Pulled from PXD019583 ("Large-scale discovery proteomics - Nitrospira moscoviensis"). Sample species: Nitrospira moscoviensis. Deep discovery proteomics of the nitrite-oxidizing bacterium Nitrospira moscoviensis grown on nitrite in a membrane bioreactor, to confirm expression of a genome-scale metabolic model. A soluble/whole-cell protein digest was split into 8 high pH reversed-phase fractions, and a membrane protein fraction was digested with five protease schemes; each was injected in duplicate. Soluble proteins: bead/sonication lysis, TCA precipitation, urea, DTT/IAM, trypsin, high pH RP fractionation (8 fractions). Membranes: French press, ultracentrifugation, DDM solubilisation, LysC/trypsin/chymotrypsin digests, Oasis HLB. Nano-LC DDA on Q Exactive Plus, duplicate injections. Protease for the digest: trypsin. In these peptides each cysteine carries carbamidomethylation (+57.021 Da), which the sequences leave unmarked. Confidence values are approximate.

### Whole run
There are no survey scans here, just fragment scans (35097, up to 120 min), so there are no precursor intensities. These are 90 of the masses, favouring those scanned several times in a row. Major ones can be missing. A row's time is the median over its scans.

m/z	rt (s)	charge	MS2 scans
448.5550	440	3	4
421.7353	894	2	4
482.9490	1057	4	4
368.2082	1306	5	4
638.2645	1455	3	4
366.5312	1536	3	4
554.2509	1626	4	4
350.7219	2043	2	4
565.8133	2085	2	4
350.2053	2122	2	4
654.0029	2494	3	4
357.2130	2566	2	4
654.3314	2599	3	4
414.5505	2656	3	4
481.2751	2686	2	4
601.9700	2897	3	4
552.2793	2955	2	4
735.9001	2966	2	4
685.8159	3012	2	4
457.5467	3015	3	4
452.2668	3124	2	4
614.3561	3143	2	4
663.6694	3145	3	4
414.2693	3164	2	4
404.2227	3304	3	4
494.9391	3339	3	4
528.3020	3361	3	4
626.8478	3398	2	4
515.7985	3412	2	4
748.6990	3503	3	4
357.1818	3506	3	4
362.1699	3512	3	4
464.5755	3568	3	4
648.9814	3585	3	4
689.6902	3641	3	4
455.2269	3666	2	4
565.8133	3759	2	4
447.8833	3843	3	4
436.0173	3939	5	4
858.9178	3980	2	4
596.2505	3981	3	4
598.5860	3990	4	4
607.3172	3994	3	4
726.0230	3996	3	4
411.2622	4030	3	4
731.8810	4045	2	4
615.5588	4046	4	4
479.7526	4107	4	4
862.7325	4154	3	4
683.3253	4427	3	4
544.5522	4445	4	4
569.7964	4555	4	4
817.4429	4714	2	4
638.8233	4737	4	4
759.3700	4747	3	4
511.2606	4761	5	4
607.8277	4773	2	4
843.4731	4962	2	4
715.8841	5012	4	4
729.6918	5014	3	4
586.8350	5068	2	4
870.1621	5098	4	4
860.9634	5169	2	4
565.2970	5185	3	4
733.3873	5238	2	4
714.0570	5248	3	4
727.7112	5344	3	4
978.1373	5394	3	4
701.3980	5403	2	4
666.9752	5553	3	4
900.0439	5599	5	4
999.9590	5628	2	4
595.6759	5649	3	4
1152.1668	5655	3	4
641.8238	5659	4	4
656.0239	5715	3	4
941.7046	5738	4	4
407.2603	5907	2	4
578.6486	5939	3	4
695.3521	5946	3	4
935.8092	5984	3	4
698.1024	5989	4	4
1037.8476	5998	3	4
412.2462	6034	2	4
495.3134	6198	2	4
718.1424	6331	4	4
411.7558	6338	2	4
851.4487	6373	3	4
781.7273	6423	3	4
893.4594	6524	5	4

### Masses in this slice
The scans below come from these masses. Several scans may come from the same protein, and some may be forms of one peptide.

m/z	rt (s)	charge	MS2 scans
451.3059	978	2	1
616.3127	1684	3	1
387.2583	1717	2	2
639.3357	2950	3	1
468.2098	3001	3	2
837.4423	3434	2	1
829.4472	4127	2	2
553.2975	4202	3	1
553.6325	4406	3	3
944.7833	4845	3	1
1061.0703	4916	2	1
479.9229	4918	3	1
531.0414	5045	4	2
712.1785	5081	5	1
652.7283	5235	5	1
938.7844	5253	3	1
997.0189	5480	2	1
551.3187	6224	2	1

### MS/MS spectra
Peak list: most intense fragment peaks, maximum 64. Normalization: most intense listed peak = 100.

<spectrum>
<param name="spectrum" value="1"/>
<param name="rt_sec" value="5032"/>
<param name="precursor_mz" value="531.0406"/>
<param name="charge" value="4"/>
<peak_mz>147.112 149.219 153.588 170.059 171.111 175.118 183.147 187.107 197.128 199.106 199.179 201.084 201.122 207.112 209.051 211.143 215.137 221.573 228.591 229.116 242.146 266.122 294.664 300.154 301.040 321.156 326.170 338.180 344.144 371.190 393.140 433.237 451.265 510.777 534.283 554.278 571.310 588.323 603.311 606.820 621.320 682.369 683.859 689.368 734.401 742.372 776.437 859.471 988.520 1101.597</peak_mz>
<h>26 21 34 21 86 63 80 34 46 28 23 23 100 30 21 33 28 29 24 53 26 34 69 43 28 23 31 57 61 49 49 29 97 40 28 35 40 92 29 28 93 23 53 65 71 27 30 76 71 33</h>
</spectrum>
Annotated peaks:
y_1: 175.118
y_2: 338.180
y_3: 451.265
y_4: 588.323
y_4++: 294.664
y_5: 689.368
y_7: 859.471
y_8: 988.520
y_9: 1101.597
y_11++: 683.859
b_5: 571.310
b_9++: 510.777
y_2-NH3: 321.156
y_10-NH3++: 606.820
b_2-NH3: 211.143
b_3-NH3: 326.170
b_5-NH3: 554.278
int(LT-H2O): 197.128
int(DL-CO): 201.122
int(LT): 215.137
int(DL): 229.116
int(HQ): 266.122
int(DLD): 344.144
Interpretation: KVDLDLAHQIEGLTHLYR
Confidence: 99%
Lower-ranked matches: n/a
Source protein: DUF3209 domain-containing protein (NITMOv2_1591, A0A0K2GAP3)
Another precursor seems to contribute: GLEALGAEILSTGGTAK (3+, m/z 529.96): y_1 147.112, b_2 171.111, b_3 300.154, b_4 371.190, y_5 433.237, y_6 534.283, y_7 621.320, y_8 734.401

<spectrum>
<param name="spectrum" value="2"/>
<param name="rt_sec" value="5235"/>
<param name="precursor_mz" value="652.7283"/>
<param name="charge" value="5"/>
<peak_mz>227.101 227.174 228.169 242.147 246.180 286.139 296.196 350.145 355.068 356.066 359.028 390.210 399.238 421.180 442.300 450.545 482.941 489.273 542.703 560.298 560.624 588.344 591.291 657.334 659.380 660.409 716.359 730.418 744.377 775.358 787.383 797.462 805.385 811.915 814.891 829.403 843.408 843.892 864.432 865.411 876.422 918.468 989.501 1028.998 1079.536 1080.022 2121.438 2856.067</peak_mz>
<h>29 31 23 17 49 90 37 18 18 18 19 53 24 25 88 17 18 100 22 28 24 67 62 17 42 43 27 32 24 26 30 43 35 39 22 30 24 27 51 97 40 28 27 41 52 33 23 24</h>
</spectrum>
Annotated peaks:
y_2: 246.180
y_4: 442.300
y_6: 660.409
y_7: 797.462
y_7++: 399.238
y_14+++: 560.298
b_3: 286.139
b_9: 918.468
b_10: 989.501
y_2-H2O: 228.169
int(AVA): 242.147
int(PVV): 296.196
int(PDH): 350.145
int(PDHA): 421.180
Interpretation: LGDLPDHAVAITFDDGYRDNYLHAFPVVK via the M+1 peak
Confidence: 50%
Lower-ranked matches: LGDLPDHAVAITFDDGYRDN(deam)YLHAFPVVK (prob. 40%)
Source protein: NodB homology domain-containing protein (NITMOv2_3389, A0A0K2GFQ0)

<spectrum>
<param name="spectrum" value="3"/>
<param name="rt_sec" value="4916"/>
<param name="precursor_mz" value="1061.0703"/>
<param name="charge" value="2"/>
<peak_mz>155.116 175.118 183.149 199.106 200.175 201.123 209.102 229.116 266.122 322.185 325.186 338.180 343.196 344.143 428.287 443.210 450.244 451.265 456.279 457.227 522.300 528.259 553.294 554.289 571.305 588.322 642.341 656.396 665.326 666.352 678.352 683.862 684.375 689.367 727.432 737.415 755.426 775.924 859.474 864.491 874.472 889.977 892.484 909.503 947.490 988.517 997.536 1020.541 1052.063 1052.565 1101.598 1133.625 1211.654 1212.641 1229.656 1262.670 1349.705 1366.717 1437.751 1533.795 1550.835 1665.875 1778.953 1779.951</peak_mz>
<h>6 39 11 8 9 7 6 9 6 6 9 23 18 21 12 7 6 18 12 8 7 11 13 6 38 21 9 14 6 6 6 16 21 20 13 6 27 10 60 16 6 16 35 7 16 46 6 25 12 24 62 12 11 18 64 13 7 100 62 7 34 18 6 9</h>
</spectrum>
Same neutral mass as scan 1, in a different charge state, but 2 min earlier. Shared peaks include that scan's y_2, y_3, y_4, y_5, y_7, y_8, y_9 and y_11++.
Annotated peaks:
y_1: 175.118
y_2: 338.180
y_3: 451.265
y_4: 588.322
y_5: 689.367
y_7: 859.474
y_8: 988.517
y_9: 1101.598
y_10: 1229.656
y_11: 1366.717
y_11++: 683.862
y_12: 1437.751
y_13: 1550.835
y_13++: 775.924
y_14: 1665.875
y_15: 1778.953
y_15++: 889.977
y_16++: 947.490
b_3: 343.196
b_4: 456.279
b_5: 571.305
b_7: 755.426
b_8: 892.484
b_9: 1020.541
b_10: 1133.625
b_11: 1262.670
y_10-H2O: 1211.654
y_10-NH3: 1212.641
b_3-H2O: 325.186
b_5-H2O: 553.294
b_7-H2O: 737.415
b_8-H2O: 874.472
a_2: 200.175
a_4: 428.287
a_7: 727.432
a_8: 864.491
prec-H2O++: 1052.063
prec-NH3++: 1052.565
int(DL-CO): 201.123
int(AH): 209.102
int(DL): 229.116
int(HQ): 266.122
int(LAH): 322.185
int(DLD): 344.143
int(VDLD): 443.210
int(LAHQ): 450.244
int(DLDL): 457.227
y_15 iso1: 1779.951
Interpretation: KVDLDLAHQIEGLTHLYR
Confidence: 99%
Lower-ranked matches: n/a
Source protein: DUF3209 domain-containing protein (NITMOv2_1591, A0A0K2GAP3)

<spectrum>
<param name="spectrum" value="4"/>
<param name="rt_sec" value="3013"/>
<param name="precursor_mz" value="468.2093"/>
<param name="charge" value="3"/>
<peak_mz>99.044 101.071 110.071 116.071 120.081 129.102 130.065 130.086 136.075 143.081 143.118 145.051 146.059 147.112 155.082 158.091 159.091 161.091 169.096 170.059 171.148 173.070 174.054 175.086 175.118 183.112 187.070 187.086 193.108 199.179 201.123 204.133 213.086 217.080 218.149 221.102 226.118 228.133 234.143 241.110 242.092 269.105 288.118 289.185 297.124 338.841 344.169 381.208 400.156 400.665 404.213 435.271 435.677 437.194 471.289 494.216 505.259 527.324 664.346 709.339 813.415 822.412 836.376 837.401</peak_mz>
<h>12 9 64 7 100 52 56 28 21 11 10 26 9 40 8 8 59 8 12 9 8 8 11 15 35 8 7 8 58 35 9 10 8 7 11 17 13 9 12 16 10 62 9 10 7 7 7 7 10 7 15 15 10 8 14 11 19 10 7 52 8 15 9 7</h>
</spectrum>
Annotated peaks: -
Interpretation: no reliable match

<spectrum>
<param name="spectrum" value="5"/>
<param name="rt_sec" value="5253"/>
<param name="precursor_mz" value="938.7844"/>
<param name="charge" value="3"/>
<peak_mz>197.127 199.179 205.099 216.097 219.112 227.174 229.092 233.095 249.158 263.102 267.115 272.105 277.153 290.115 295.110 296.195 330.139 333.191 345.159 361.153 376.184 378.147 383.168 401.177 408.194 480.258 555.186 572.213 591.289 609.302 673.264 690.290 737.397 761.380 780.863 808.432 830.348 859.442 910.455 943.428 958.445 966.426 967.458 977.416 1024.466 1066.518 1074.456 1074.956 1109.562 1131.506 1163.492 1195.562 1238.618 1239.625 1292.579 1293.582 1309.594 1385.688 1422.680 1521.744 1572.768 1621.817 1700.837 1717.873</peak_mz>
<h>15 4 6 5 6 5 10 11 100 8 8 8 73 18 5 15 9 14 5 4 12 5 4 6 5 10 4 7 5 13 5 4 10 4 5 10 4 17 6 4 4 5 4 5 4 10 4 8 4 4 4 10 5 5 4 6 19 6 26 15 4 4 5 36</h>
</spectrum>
Annotated peaks:
y_2: 333.191
y_3: 480.258
y_4: 609.302
y_5: 737.397
y_6: 808.432
y_8: 1066.518
y_9: 1195.562
y_10: 1309.594
y_11: 1422.680
y_12: 1521.744
y_12++: 761.380
y_14: 1717.873
y_14++: 859.442
b_2: 277.153
b_3: 408.194
b_12: 1293.582
y_4-H2O: 591.289
y_10-NH3: 1292.579
y_14-NH3: 1700.837
a_2: 249.158
int(PV): 197.127
int(MT-CO): 205.099
int(NT): 216.097
int(NN): 229.092
int(MT): 233.095
int(YM-CO): 267.115
int(MTG-H2O): 272.105
int(MTG): 290.115
int(YM): 295.110
int(PVV): 296.195
int(NNT): 330.139
int(TGMA): 361.153
int(ANNT): 401.177
Interpretation: IYMTGMANNTPVVLNEEEAKEFWK
Confidence: 99%
Lower-ranked matches: n/a
Source protein: Uncharacterized protein (NITMOv2_0320, A0A0K2G727)

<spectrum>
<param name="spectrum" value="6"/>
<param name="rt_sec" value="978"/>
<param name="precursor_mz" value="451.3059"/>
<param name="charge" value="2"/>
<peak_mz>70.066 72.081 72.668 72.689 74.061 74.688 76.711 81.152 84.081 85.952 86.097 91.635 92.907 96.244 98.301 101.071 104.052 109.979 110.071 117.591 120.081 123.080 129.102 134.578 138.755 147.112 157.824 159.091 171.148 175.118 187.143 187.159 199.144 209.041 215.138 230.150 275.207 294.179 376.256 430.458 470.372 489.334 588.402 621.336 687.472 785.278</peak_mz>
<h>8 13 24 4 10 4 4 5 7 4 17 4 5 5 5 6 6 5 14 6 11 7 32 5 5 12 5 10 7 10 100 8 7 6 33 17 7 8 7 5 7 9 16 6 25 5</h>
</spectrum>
Annotated peaks:
y_1: 147.112
y_2: 275.207
y_3: 376.256
y_4: 489.334
y_5: 588.402
y_6: 687.472
b_2: 215.138
y_1-H2O: 129.102
a_1: 74.061
a_2: 187.143
int(VV-CO): 171.148
int(VV): 199.144
int(TK): 230.150
imm V: 72.081
imm K-NH3: 84.081
imm L/I: 86.097
Interpretation: TLVVLTKK
Confidence: 99%
Lower-ranked matches: n/a
Source protein: DUF3209 domain-containing protein (NITMOv2_1591, A0A0K2GAP3)

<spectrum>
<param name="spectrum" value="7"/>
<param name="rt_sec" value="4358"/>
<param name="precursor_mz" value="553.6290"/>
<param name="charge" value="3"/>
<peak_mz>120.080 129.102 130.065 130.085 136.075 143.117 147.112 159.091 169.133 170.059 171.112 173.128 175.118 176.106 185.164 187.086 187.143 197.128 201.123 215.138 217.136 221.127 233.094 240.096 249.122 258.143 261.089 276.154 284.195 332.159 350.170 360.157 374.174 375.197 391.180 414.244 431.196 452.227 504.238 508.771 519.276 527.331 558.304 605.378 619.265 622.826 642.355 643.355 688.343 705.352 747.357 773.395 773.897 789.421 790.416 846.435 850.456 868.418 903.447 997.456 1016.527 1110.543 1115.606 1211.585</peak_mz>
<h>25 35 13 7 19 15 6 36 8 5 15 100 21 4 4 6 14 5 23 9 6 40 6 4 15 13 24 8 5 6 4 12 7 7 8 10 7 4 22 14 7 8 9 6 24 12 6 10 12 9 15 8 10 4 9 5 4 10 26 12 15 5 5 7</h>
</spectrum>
Annotated peaks:
y_1: 175.118
y_3: 375.197
y_4: 504.238
y_5: 619.265
y_6: 747.357
y_7: 846.435
y_8: 903.447
y_8++: 452.227
y_9: 1016.527
y_9++: 508.771
y_10: 1115.606
y_10++: 558.304
y_11++: 622.826
y_12++: 688.343
y_14++: 773.395
b_2: 171.112
b_3: 284.195
a_2: 143.117
int(MEV): 360.157
int(LME): 374.174
int(GLME): 431.196
y_14++ iso1: 773.897
Interpretation: LGLMEVLGVKN(deam)EAER
Confidence: 99%
Lower-ranked matches: n/a
Source protein: DUF3209 domain-containing protein (NITMOv2_1591, A0A0K2GAP3)

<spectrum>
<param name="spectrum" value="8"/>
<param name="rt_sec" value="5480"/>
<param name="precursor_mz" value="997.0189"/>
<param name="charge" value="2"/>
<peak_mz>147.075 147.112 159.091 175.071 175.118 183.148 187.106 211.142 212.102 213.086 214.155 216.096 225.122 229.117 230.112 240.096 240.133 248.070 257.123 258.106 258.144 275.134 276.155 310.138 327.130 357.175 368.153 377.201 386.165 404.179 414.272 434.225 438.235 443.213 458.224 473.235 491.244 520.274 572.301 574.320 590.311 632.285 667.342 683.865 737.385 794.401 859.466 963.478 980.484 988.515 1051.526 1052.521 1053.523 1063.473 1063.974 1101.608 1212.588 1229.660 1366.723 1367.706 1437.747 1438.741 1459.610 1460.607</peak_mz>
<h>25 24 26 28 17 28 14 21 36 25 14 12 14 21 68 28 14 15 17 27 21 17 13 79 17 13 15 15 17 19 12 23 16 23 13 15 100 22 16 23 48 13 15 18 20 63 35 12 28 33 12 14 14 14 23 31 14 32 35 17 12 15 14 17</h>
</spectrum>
Relative to scan 3, the neutral mass is about 128.10 Da lighter. The peaks in common include scan 3's y_1, y_7, y_8, y_9, y_10, y_11, y_11++ and y_12. Shifted by that mass: that scan's b_5 to 443.213 (b_4 here).
Annotated peaks:
y_1: 175.118
y_7: 859.466
y_8: 988.515
y_9: 1101.608
y_10: 1229.660
y_11: 1366.723
y_11++: 683.865
y_12: 1437.747
b_4: 443.213
a_2: 187.106
y_12 iso1: 1438.741
Interpretation: VDLDLAHQIEGLTHLYR
Confidence: 90%
Lower-ranked matches: n/a
Source protein: DUF3209 domain-containing protein (NITMOv2_1591, A0A0K2GAP3)

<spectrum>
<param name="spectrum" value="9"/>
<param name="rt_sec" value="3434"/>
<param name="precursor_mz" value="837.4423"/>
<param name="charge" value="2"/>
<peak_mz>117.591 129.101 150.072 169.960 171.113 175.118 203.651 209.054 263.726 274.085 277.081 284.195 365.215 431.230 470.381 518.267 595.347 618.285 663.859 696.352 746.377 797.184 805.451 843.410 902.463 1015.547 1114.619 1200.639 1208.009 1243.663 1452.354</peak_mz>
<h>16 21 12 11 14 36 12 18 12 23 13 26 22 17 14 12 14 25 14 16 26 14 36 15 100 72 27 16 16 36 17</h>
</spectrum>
Compared with scan 7, this peptide measures about 15.00 Da heavier. Shared peaks include that scan's b_2, b_3 and y_1.
Annotated peaks:
y_1: 175.118
y_5: 618.285
y_6: 746.377
y_8: 902.463
y_9: 1015.547
y_10: 1114.619
y_11: 1243.663
b_2: 171.113
b_3: 284.195
b_4: 431.230
b_6-CH4SO: 595.347
prec-CH4SO++: 805.451
Interpretation: LGLM(ox)EVLGVKNEAER
Confidence: 99%
Lower-ranked matches: n/a
Source protein: DUF3209 domain-containing protein (NITMOv2_1591, A0A0K2GAP3)

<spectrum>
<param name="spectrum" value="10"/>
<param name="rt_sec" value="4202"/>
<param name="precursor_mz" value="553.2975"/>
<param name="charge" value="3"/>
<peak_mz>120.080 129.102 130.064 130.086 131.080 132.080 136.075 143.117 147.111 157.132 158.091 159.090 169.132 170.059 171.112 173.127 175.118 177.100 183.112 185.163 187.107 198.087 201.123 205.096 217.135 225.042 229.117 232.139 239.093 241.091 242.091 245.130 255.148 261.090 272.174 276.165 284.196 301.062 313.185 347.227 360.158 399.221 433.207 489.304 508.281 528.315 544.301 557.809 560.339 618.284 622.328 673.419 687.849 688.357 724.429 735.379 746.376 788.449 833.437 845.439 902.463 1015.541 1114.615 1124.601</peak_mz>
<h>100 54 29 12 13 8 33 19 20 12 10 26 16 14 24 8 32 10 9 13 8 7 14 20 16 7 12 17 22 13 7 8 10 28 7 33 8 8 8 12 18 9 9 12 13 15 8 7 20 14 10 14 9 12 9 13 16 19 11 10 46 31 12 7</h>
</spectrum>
Against scan 7, this peptide measures about 0.99 Da lighter. The peaks in common include scan 7's b_2, b_3 and y_1. Shifted by that mass: that scan's y_5 to 618.284, y_6 to 746.376, y_7 to 845.439, y_8 to 902.463, y_9 to 1015.541.
Annotated peaks:
y_1: 175.118
y_5: 618.284
y_6: 746.376
y_7: 845.439
y_8: 902.463
y_9: 1015.541
y_9++: 508.281
y_10: 1114.615
y_10++: 557.809
y_11++: 622.328
y_12++: 687.849
b_2: 171.112
b_3: 284.196
y_1-NH3: 158.091
y_13-H2O++: 735.379
a_2: 143.117
int(MEV): 360.158
int(EVLG): 399.221
Interpretation: LGLMEVLGVKNEAER
Confidence: 90%
Lower-ranked matches: n/a
Source protein: DUF3209 domain-containing protein (NITMOv2_1591, A0A0K2GAP3)
Another precursor seems to contribute: FGLDIAAASLK (2+, m/z 553.32): y_1 147.111, b_2 205.096, y_3 347.227, b_4 433.207, y_6 560.339, y_7 673.419, b_7 688.357, y_8 788.449

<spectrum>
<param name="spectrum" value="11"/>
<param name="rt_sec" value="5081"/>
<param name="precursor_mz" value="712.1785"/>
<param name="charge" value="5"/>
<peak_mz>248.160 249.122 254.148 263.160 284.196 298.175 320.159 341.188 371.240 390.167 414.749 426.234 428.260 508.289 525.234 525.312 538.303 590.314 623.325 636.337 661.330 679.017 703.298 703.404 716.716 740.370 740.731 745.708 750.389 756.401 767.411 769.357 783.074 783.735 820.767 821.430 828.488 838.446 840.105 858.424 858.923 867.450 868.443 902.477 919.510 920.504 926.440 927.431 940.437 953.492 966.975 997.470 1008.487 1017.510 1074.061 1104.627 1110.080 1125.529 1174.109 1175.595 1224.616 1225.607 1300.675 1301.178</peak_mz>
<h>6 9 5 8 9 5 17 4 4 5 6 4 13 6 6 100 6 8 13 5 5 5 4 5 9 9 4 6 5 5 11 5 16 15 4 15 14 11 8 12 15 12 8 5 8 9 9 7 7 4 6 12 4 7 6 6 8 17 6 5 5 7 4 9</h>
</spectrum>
Annotated peaks:
y_3: 371.240
y_4: 428.260
y_5: 525.312
y_5++: 263.160
y_7: 767.411
y_8: 838.446
b_3: 284.196
b_18++: 1017.510
b_19++: 1074.061
b_21++: 1174.109
b_21+++: 783.074
b_22+++: 820.767
y_5-NH3: 508.289
y_6-NH3: 636.337
y_7-NH3: 750.389
y_8-NH3: 821.430
y_9-NH3: 920.504
b_24-H2O++: 1300.675
b_24-NH3++: 1301.178
int(GPV): 254.148
Interpretation: LGLMEVLGVKNEAERQHELAELGTVANQPGPVR via the M+2 peak
Confidence: 85%
Lower-ranked matches: another sequence or form (prob. 15%)
Source protein: DUF3209 domain-containing protein (NITMOv2_1591, A0A0K2GAP3)

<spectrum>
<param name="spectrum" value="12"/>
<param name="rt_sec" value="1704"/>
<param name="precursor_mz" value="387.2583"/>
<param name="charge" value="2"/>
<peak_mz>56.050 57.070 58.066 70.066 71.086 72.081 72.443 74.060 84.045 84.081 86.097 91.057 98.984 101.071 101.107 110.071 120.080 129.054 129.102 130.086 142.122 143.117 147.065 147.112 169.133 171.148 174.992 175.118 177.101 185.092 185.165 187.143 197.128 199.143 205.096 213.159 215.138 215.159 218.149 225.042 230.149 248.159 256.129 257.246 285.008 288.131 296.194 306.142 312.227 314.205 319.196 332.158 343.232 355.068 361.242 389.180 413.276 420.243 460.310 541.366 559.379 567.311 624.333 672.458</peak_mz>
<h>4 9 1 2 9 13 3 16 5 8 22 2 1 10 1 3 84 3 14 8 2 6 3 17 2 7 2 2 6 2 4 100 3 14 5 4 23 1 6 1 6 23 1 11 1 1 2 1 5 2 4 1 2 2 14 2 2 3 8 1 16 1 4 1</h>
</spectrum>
Against scan 6, the neutral mass is about 128.10 Da lighter. The peaks in common include scan 6's b_2 and y_1. Moved by the same mass: that scan's y_3 to 248.159 (y_2 here), y_4 to 361.242 (y_3 here), y_5 to 460.310 (y_4 here), y_6 to 559.379 (y_5 here).
Annotated peaks:
y_1: 147.112
y_2: 248.159
y_3: 361.242
y_4: 460.310
y_5: 559.379
y_6: 672.458
b_2: 215.138
b_3: 314.205
b_4: 413.276
y_1-H2O: 129.102
y_1-NH3: 130.086
y_2-H2O: 230.149
y_3-H2O: 343.232
y_5-H2O: 541.366
b_2-H2O: 197.128
b_3-H2O: 296.194
a_1: 74.060
a_2: 187.143
int(VV-CO): 171.148
int(LV-CO): 185.165
int(VV): 199.143
int(LV): 213.159
int(LVV): 312.227
imm V: 72.081
imm K-NH3: 84.081
imm L/I: 86.097
imm K: 101.107
Interpretation: TLVVLTK
Confidence: 99%
Lower-ranked matches: n/a
Source protein: DUF3209 domain-containing protein (NITMOv2_1591, A0A0K2GAP3)
Another precursor seems to contribute: FGFTTAK (2+, m/z 386.20): b_2 205.096, y_2 218.149, y_3 319.196, y_4 420.243, y_5 567.311, y_6 624.333

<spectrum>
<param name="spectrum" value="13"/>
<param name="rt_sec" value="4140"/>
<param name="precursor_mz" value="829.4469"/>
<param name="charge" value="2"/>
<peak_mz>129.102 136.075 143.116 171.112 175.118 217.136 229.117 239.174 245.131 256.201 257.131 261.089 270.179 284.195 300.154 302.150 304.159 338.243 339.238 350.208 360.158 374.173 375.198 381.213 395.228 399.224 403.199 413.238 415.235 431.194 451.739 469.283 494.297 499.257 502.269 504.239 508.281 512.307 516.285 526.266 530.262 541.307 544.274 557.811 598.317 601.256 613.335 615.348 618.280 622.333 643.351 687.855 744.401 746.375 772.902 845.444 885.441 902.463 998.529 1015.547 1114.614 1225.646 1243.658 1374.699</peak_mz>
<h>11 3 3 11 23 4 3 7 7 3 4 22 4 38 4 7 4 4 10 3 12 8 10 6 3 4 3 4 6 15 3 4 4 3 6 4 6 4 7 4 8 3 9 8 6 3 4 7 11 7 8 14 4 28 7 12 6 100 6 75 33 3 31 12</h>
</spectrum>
The same neutral mass as scan 10, in a different charge state. Recurring here: that scan's y_7, y_8, y_9, y_9++, y_10, y_10++, y_11++ and y_12++.
Annotated peaks:
y_1: 175.118
y_2: 304.159
y_3: 375.198
y_4: 504.239
y_5: 618.280
y_6: 746.375
y_7: 845.444
y_8: 902.463
y_8++: 451.739
y_9: 1015.547
y_9++: 508.281
y_10: 1114.614
y_10++: 557.811
y_11: 1243.658
y_11++: 622.333
y_12: 1374.699
y_12++: 687.855
y_13++: 744.401
y_14++: 772.902
b_2: 171.112
b_3: 284.195
b_4: 415.235
b_5: 544.274
b_6: 643.351
y_5-NH3: 601.256
y_8-NH3: 885.441
y_9-NH3: 998.529
y_11-H2O: 1225.646
b_5-H2O: 526.266
a_2: 143.116
a_3: 256.201
a_5: 516.285
a_6: 615.348
int(LM-CO): 217.136
int(EV): 229.117
int(LM): 245.131
int(ME): 261.089
int(VLG): 270.179
int(GLM): 302.150
int(MEV): 360.158
int(LME): 374.173
int(EVLG): 399.224
int(GLME): 431.194
Interpretation: LGLMEVLGVKNEAER
Confidence: 99%
Lower-ranked matches: n/a
Source protein: DUF3209 domain-containing protein (NITMOv2_1591, A0A0K2GAP3)

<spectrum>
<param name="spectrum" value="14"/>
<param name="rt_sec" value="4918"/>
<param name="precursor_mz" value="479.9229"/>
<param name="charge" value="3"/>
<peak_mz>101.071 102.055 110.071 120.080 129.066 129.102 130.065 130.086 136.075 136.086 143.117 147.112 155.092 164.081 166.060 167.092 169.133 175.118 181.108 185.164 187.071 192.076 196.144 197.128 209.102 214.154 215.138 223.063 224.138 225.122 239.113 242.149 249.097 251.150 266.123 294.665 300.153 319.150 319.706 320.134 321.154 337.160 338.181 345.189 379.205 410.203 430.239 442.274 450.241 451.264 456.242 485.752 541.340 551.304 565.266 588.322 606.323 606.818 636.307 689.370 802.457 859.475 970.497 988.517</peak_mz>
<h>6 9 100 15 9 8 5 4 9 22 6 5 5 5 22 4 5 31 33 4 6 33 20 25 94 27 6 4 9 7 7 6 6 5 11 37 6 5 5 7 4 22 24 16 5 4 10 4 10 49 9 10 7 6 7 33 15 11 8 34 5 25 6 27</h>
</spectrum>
Compared with scan 8, the neutral mass is about 555.28 Da lighter. Recurring here: that scan's y_1, y_7 and y_8.
Annotated peaks:
y_1: 175.118
y_2: 338.181
y_3: 451.264
y_4: 588.322
y_4++: 294.665
y_5: 689.370
y_5++: 345.189
y_6: 802.457
y_7: 859.475
y_7++: 430.239
y_8: 988.517
y_9++: 551.304
y_11+++: 456.242
b_2: 209.102
b_3: 337.160
b_4: 450.241
b_6: 636.307
y_2-NH3: 321.154
y_8-H2O: 970.497
y_8-H2O++: 485.752
y_10-H2O++: 606.323
y_10-NH3++: 606.818
b_3-H2O: 319.150
b_3-NH3: 320.134
a_2: 181.108
int(EG): 187.071
int(LT-H2O): 197.128
int(QI-CO): 214.154
int(LT): 215.138
int(TH): 239.113
int(QI): 242.149
int(HL): 251.150
int(HQ): 266.123
int(IEG): 300.153
int(HQI): 379.205
imm Q: 101.071
imm E: 102.055
imm H: 110.071
imm Y: 136.075
Interpretation: AHQIEGLTHLYR
Confidence: 99%
Lower-ranked matches: n/a
Source protein: DUF3209 domain-containing protein (NITMOv2_1591, A0A0K2GAP3)

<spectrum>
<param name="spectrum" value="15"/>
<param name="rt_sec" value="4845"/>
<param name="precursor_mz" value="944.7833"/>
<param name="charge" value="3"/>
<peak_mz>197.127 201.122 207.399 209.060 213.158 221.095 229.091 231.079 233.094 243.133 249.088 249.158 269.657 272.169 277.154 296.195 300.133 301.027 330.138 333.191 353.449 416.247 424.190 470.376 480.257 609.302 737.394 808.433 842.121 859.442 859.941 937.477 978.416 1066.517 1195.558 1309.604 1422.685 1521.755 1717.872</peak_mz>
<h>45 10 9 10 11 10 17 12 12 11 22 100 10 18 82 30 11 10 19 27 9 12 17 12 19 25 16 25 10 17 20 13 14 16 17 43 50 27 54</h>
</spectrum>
Annotated peaks:
y_2: 333.191
y_3: 480.257
y_4: 609.302
y_5: 737.394
y_6: 808.433
y_7: 937.477
y_8: 1066.517
y_9: 1195.558
y_11: 1422.685
y_14: 1717.872
y_14++: 859.442
b_2: 277.154
b_3: 424.190
a_2: 249.158
int(PV): 197.127
int(VL): 213.158
int(M(ox)T-CO): 221.095
int(NN): 229.091
int(M(ox)T-H2O): 231.079
int(M(ox)T): 249.088
int(PVV): 296.195
int(NNT): 330.138
y_14++ iso1: 859.941
Interpretation: IYM(ox)TGMANNTPVVLNEEEAKEFWK via the M+2 peak
Confidence: 85%
Lower-ranked matches: IYMTGM(ox)ANNTPVVLNEEEAKEFWK via the M+2 peak (prob. 10%)
Source protein: Uncharacterized protein (NITMOv2_0320, A0A0K2G727)

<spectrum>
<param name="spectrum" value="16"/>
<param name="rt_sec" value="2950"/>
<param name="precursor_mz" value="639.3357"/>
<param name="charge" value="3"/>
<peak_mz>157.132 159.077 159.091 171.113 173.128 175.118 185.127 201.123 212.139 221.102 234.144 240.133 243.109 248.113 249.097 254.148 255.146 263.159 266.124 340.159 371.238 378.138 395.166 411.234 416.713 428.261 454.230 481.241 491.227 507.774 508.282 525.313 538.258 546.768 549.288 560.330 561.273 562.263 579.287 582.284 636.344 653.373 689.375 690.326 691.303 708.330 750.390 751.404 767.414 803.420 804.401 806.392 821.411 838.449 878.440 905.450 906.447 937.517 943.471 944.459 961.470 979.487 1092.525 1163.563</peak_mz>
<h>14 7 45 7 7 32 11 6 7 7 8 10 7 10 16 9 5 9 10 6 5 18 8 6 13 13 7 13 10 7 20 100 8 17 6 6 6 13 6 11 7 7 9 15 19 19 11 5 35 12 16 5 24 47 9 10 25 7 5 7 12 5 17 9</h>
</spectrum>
Annotated peaks:
y_1: 175.118
y_3: 371.238
y_4: 428.261
y_5: 525.313
y_5++: 263.159
y_6: 653.373
y_7: 767.414
y_8: 838.449
y_9: 937.517
b_2: 266.124
b_3: 395.166
b_5: 579.287
b_6: 708.330
b_7: 821.411
b_8: 878.440
b_9: 979.487
y_4-NH3: 411.234
y_5-NH3: 508.282
y_6-NH3: 636.344
y_7-NH3: 750.390
b_2-H2O: 248.113
b_2-NH3: 249.097
b_3-NH3: 378.138
b_4-NH3: 491.227
b_5-H2O: 561.273
b_5-NH3: 562.263
b_6-H2O: 690.326
b_6-NH3: 691.303
b_9-H2O: 961.470
b_9-H2O++: 481.241
int(GT): 159.077
int(LG): 171.113
int(TV-CO): 173.128
int(TV): 201.123
int(NQ): 243.109
int(GPV): 254.148
int(NQP): 340.159
Interpretation: QHELAELGTVANQPGPVR
Confidence: 99%
Lower-ranked matches: n/a
Source protein: DUF3209 domain-containing protein (NITMOv2_1591, A0A0K2GAP3)
Another precursor seems to contribute: IAWTDEAWKR (2+, m/z 638.33): b_2 185.127, y_4 560.330, y_5 689.375, y_6 804.401, y_7 905.450

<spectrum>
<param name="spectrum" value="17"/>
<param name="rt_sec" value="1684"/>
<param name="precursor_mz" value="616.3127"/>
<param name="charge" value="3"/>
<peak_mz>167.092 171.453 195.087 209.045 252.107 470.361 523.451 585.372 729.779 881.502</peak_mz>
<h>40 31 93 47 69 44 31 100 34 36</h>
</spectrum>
Annotated peaks:
y_5: 585.372
b_2: 195.087
b_3: 252.107
a_2: 167.092
Interpretation: GHGVSFGSHTASHPILSR
Confidence: 60%
Lower-ranked matches: another sequence or form (prob. 40%)
Source protein: NodB homology domain-containing protein (NITMOv2_3389, A0A0K2GFQ0), if the peptide is right

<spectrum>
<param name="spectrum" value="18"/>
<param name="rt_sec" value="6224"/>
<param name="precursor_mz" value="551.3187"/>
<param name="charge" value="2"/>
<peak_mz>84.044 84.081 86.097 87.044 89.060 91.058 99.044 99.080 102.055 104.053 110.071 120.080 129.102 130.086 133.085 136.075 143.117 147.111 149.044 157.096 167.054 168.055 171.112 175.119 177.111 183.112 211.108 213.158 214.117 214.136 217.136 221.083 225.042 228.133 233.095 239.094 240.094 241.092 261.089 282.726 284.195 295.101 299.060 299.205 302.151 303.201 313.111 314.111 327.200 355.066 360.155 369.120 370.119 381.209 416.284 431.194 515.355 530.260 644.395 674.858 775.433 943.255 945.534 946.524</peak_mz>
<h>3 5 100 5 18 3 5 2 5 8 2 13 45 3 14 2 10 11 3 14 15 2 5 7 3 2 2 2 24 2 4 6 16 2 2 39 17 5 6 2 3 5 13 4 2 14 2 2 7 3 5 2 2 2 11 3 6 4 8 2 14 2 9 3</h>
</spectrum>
Annotated peaks:
y_1: 147.111
y_3: 303.201
y_4: 416.284
y_5: 515.355
y_6: 644.395
y_7: 775.433
y_9: 945.534
b_1: 157.096
b_2: 214.117
b_3: 327.200
y_1-NH3: 130.086
a_1: 129.102
a_3: 299.205
int(GL-CO): 143.117
int(GL): 171.112
int(VL): 213.158
int(ME-CO): 233.095
int(ME): 261.089
int(GLM): 302.151
int(MEV): 360.155
int(GLME): 431.194
imm E-H2O: 84.044
imm K-NH3: 84.081
imm L/I: 86.097
imm E: 102.055
imm M: 104.053
Interpretation: (carb)-LGLMEVLGVK
Confidence: 90%
Lower-ranked matches: n/a
Source protein: DUF3209 domain-containing protein (NITMOv2_1591, A0A0K2GAP3)

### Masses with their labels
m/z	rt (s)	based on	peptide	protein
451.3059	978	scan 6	TLVVLTKK	DUF3209 domain-containing protein (A0A0K2GAP3)
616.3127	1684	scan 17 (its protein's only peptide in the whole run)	GHGVSFGSHTASHPILSR (uncertain)	NodB homology domain-containing protein (A0A0K2GFQ0), if the peptide is right (rests on one peptide)
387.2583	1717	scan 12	TLVVLTK	DUF3209 domain-containing protein (A0A0K2GAP3)
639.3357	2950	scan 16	QHELAELGTVANQPGPVR	DUF3209 domain-containing protein (A0A0K2GAP3)
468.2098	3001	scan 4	unknown	-
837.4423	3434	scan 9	LGLM(ox)EVLGVKNEAER	DUF3209 domain-containing protein (A0A0K2GAP3)
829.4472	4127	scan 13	LGLMEVLGVKNEAER	DUF3209 domain-containing protein (A0A0K2GAP3)
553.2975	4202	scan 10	LGLMEVLGVKNEAER	DUF3209 domain-containing protein (A0A0K2GAP3)
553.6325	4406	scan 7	LGLMEVLGVKN(deam)EAER	DUF3209 domain-containing protein (A0A0K2GAP3)
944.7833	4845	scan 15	IYM(ox)TGMANNTPVVLNEEEAKEFWK via the M+2 peak (site uncertain)	Uncharacterized protein (A0A0K2G727)
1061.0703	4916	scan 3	KVDLDLAHQIEGLTHLYR	DUF3209 domain-containing protein (A0A0K2GAP3)
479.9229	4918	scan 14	AHQIEGLTHLYR	DUF3209 domain-containing protein (A0A0K2GAP3)
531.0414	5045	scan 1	KVDLDLAHQIEGLTHLYR	DUF3209 domain-containing protein (A0A0K2GAP3)
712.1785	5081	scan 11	LGLMEVLGVKNEAERQHELAELGTVANQPGPVR via the M+2 peak	DUF3209 domain-containing protein (A0A0K2GAP3)
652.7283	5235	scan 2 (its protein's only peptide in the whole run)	LGDLPDHAVAITFDDGYRDNYLHAFPVVK via the M+1 peak (uncertain)	NodB homology domain-containing protein (A0A0K2GFQ0) (rests on one peptide)
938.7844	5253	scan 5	IYMTGMANNTPVVLNEEEAKEFWK	Uncharacterized protein (A0A0K2G727)
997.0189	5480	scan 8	VDLDLAHQIEGLTHLYR	DUF3209 domain-containing protein (A0A0K2GAP3)
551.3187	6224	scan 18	(carb)-LGLMEVLGVK	DUF3209 domain-containing protein (A0A0K2GAP3)

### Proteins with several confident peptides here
- Scans 1, 3, 6, 7, 8, 9, 10, 11, 12, 13, 14, 16 and 18: 9 peptides of DUF3209 domain-containing protein (NITMOv2_1591, A0A0K2GAP3). These scans cover residues 11-43 and 84-108 of its 124 residues.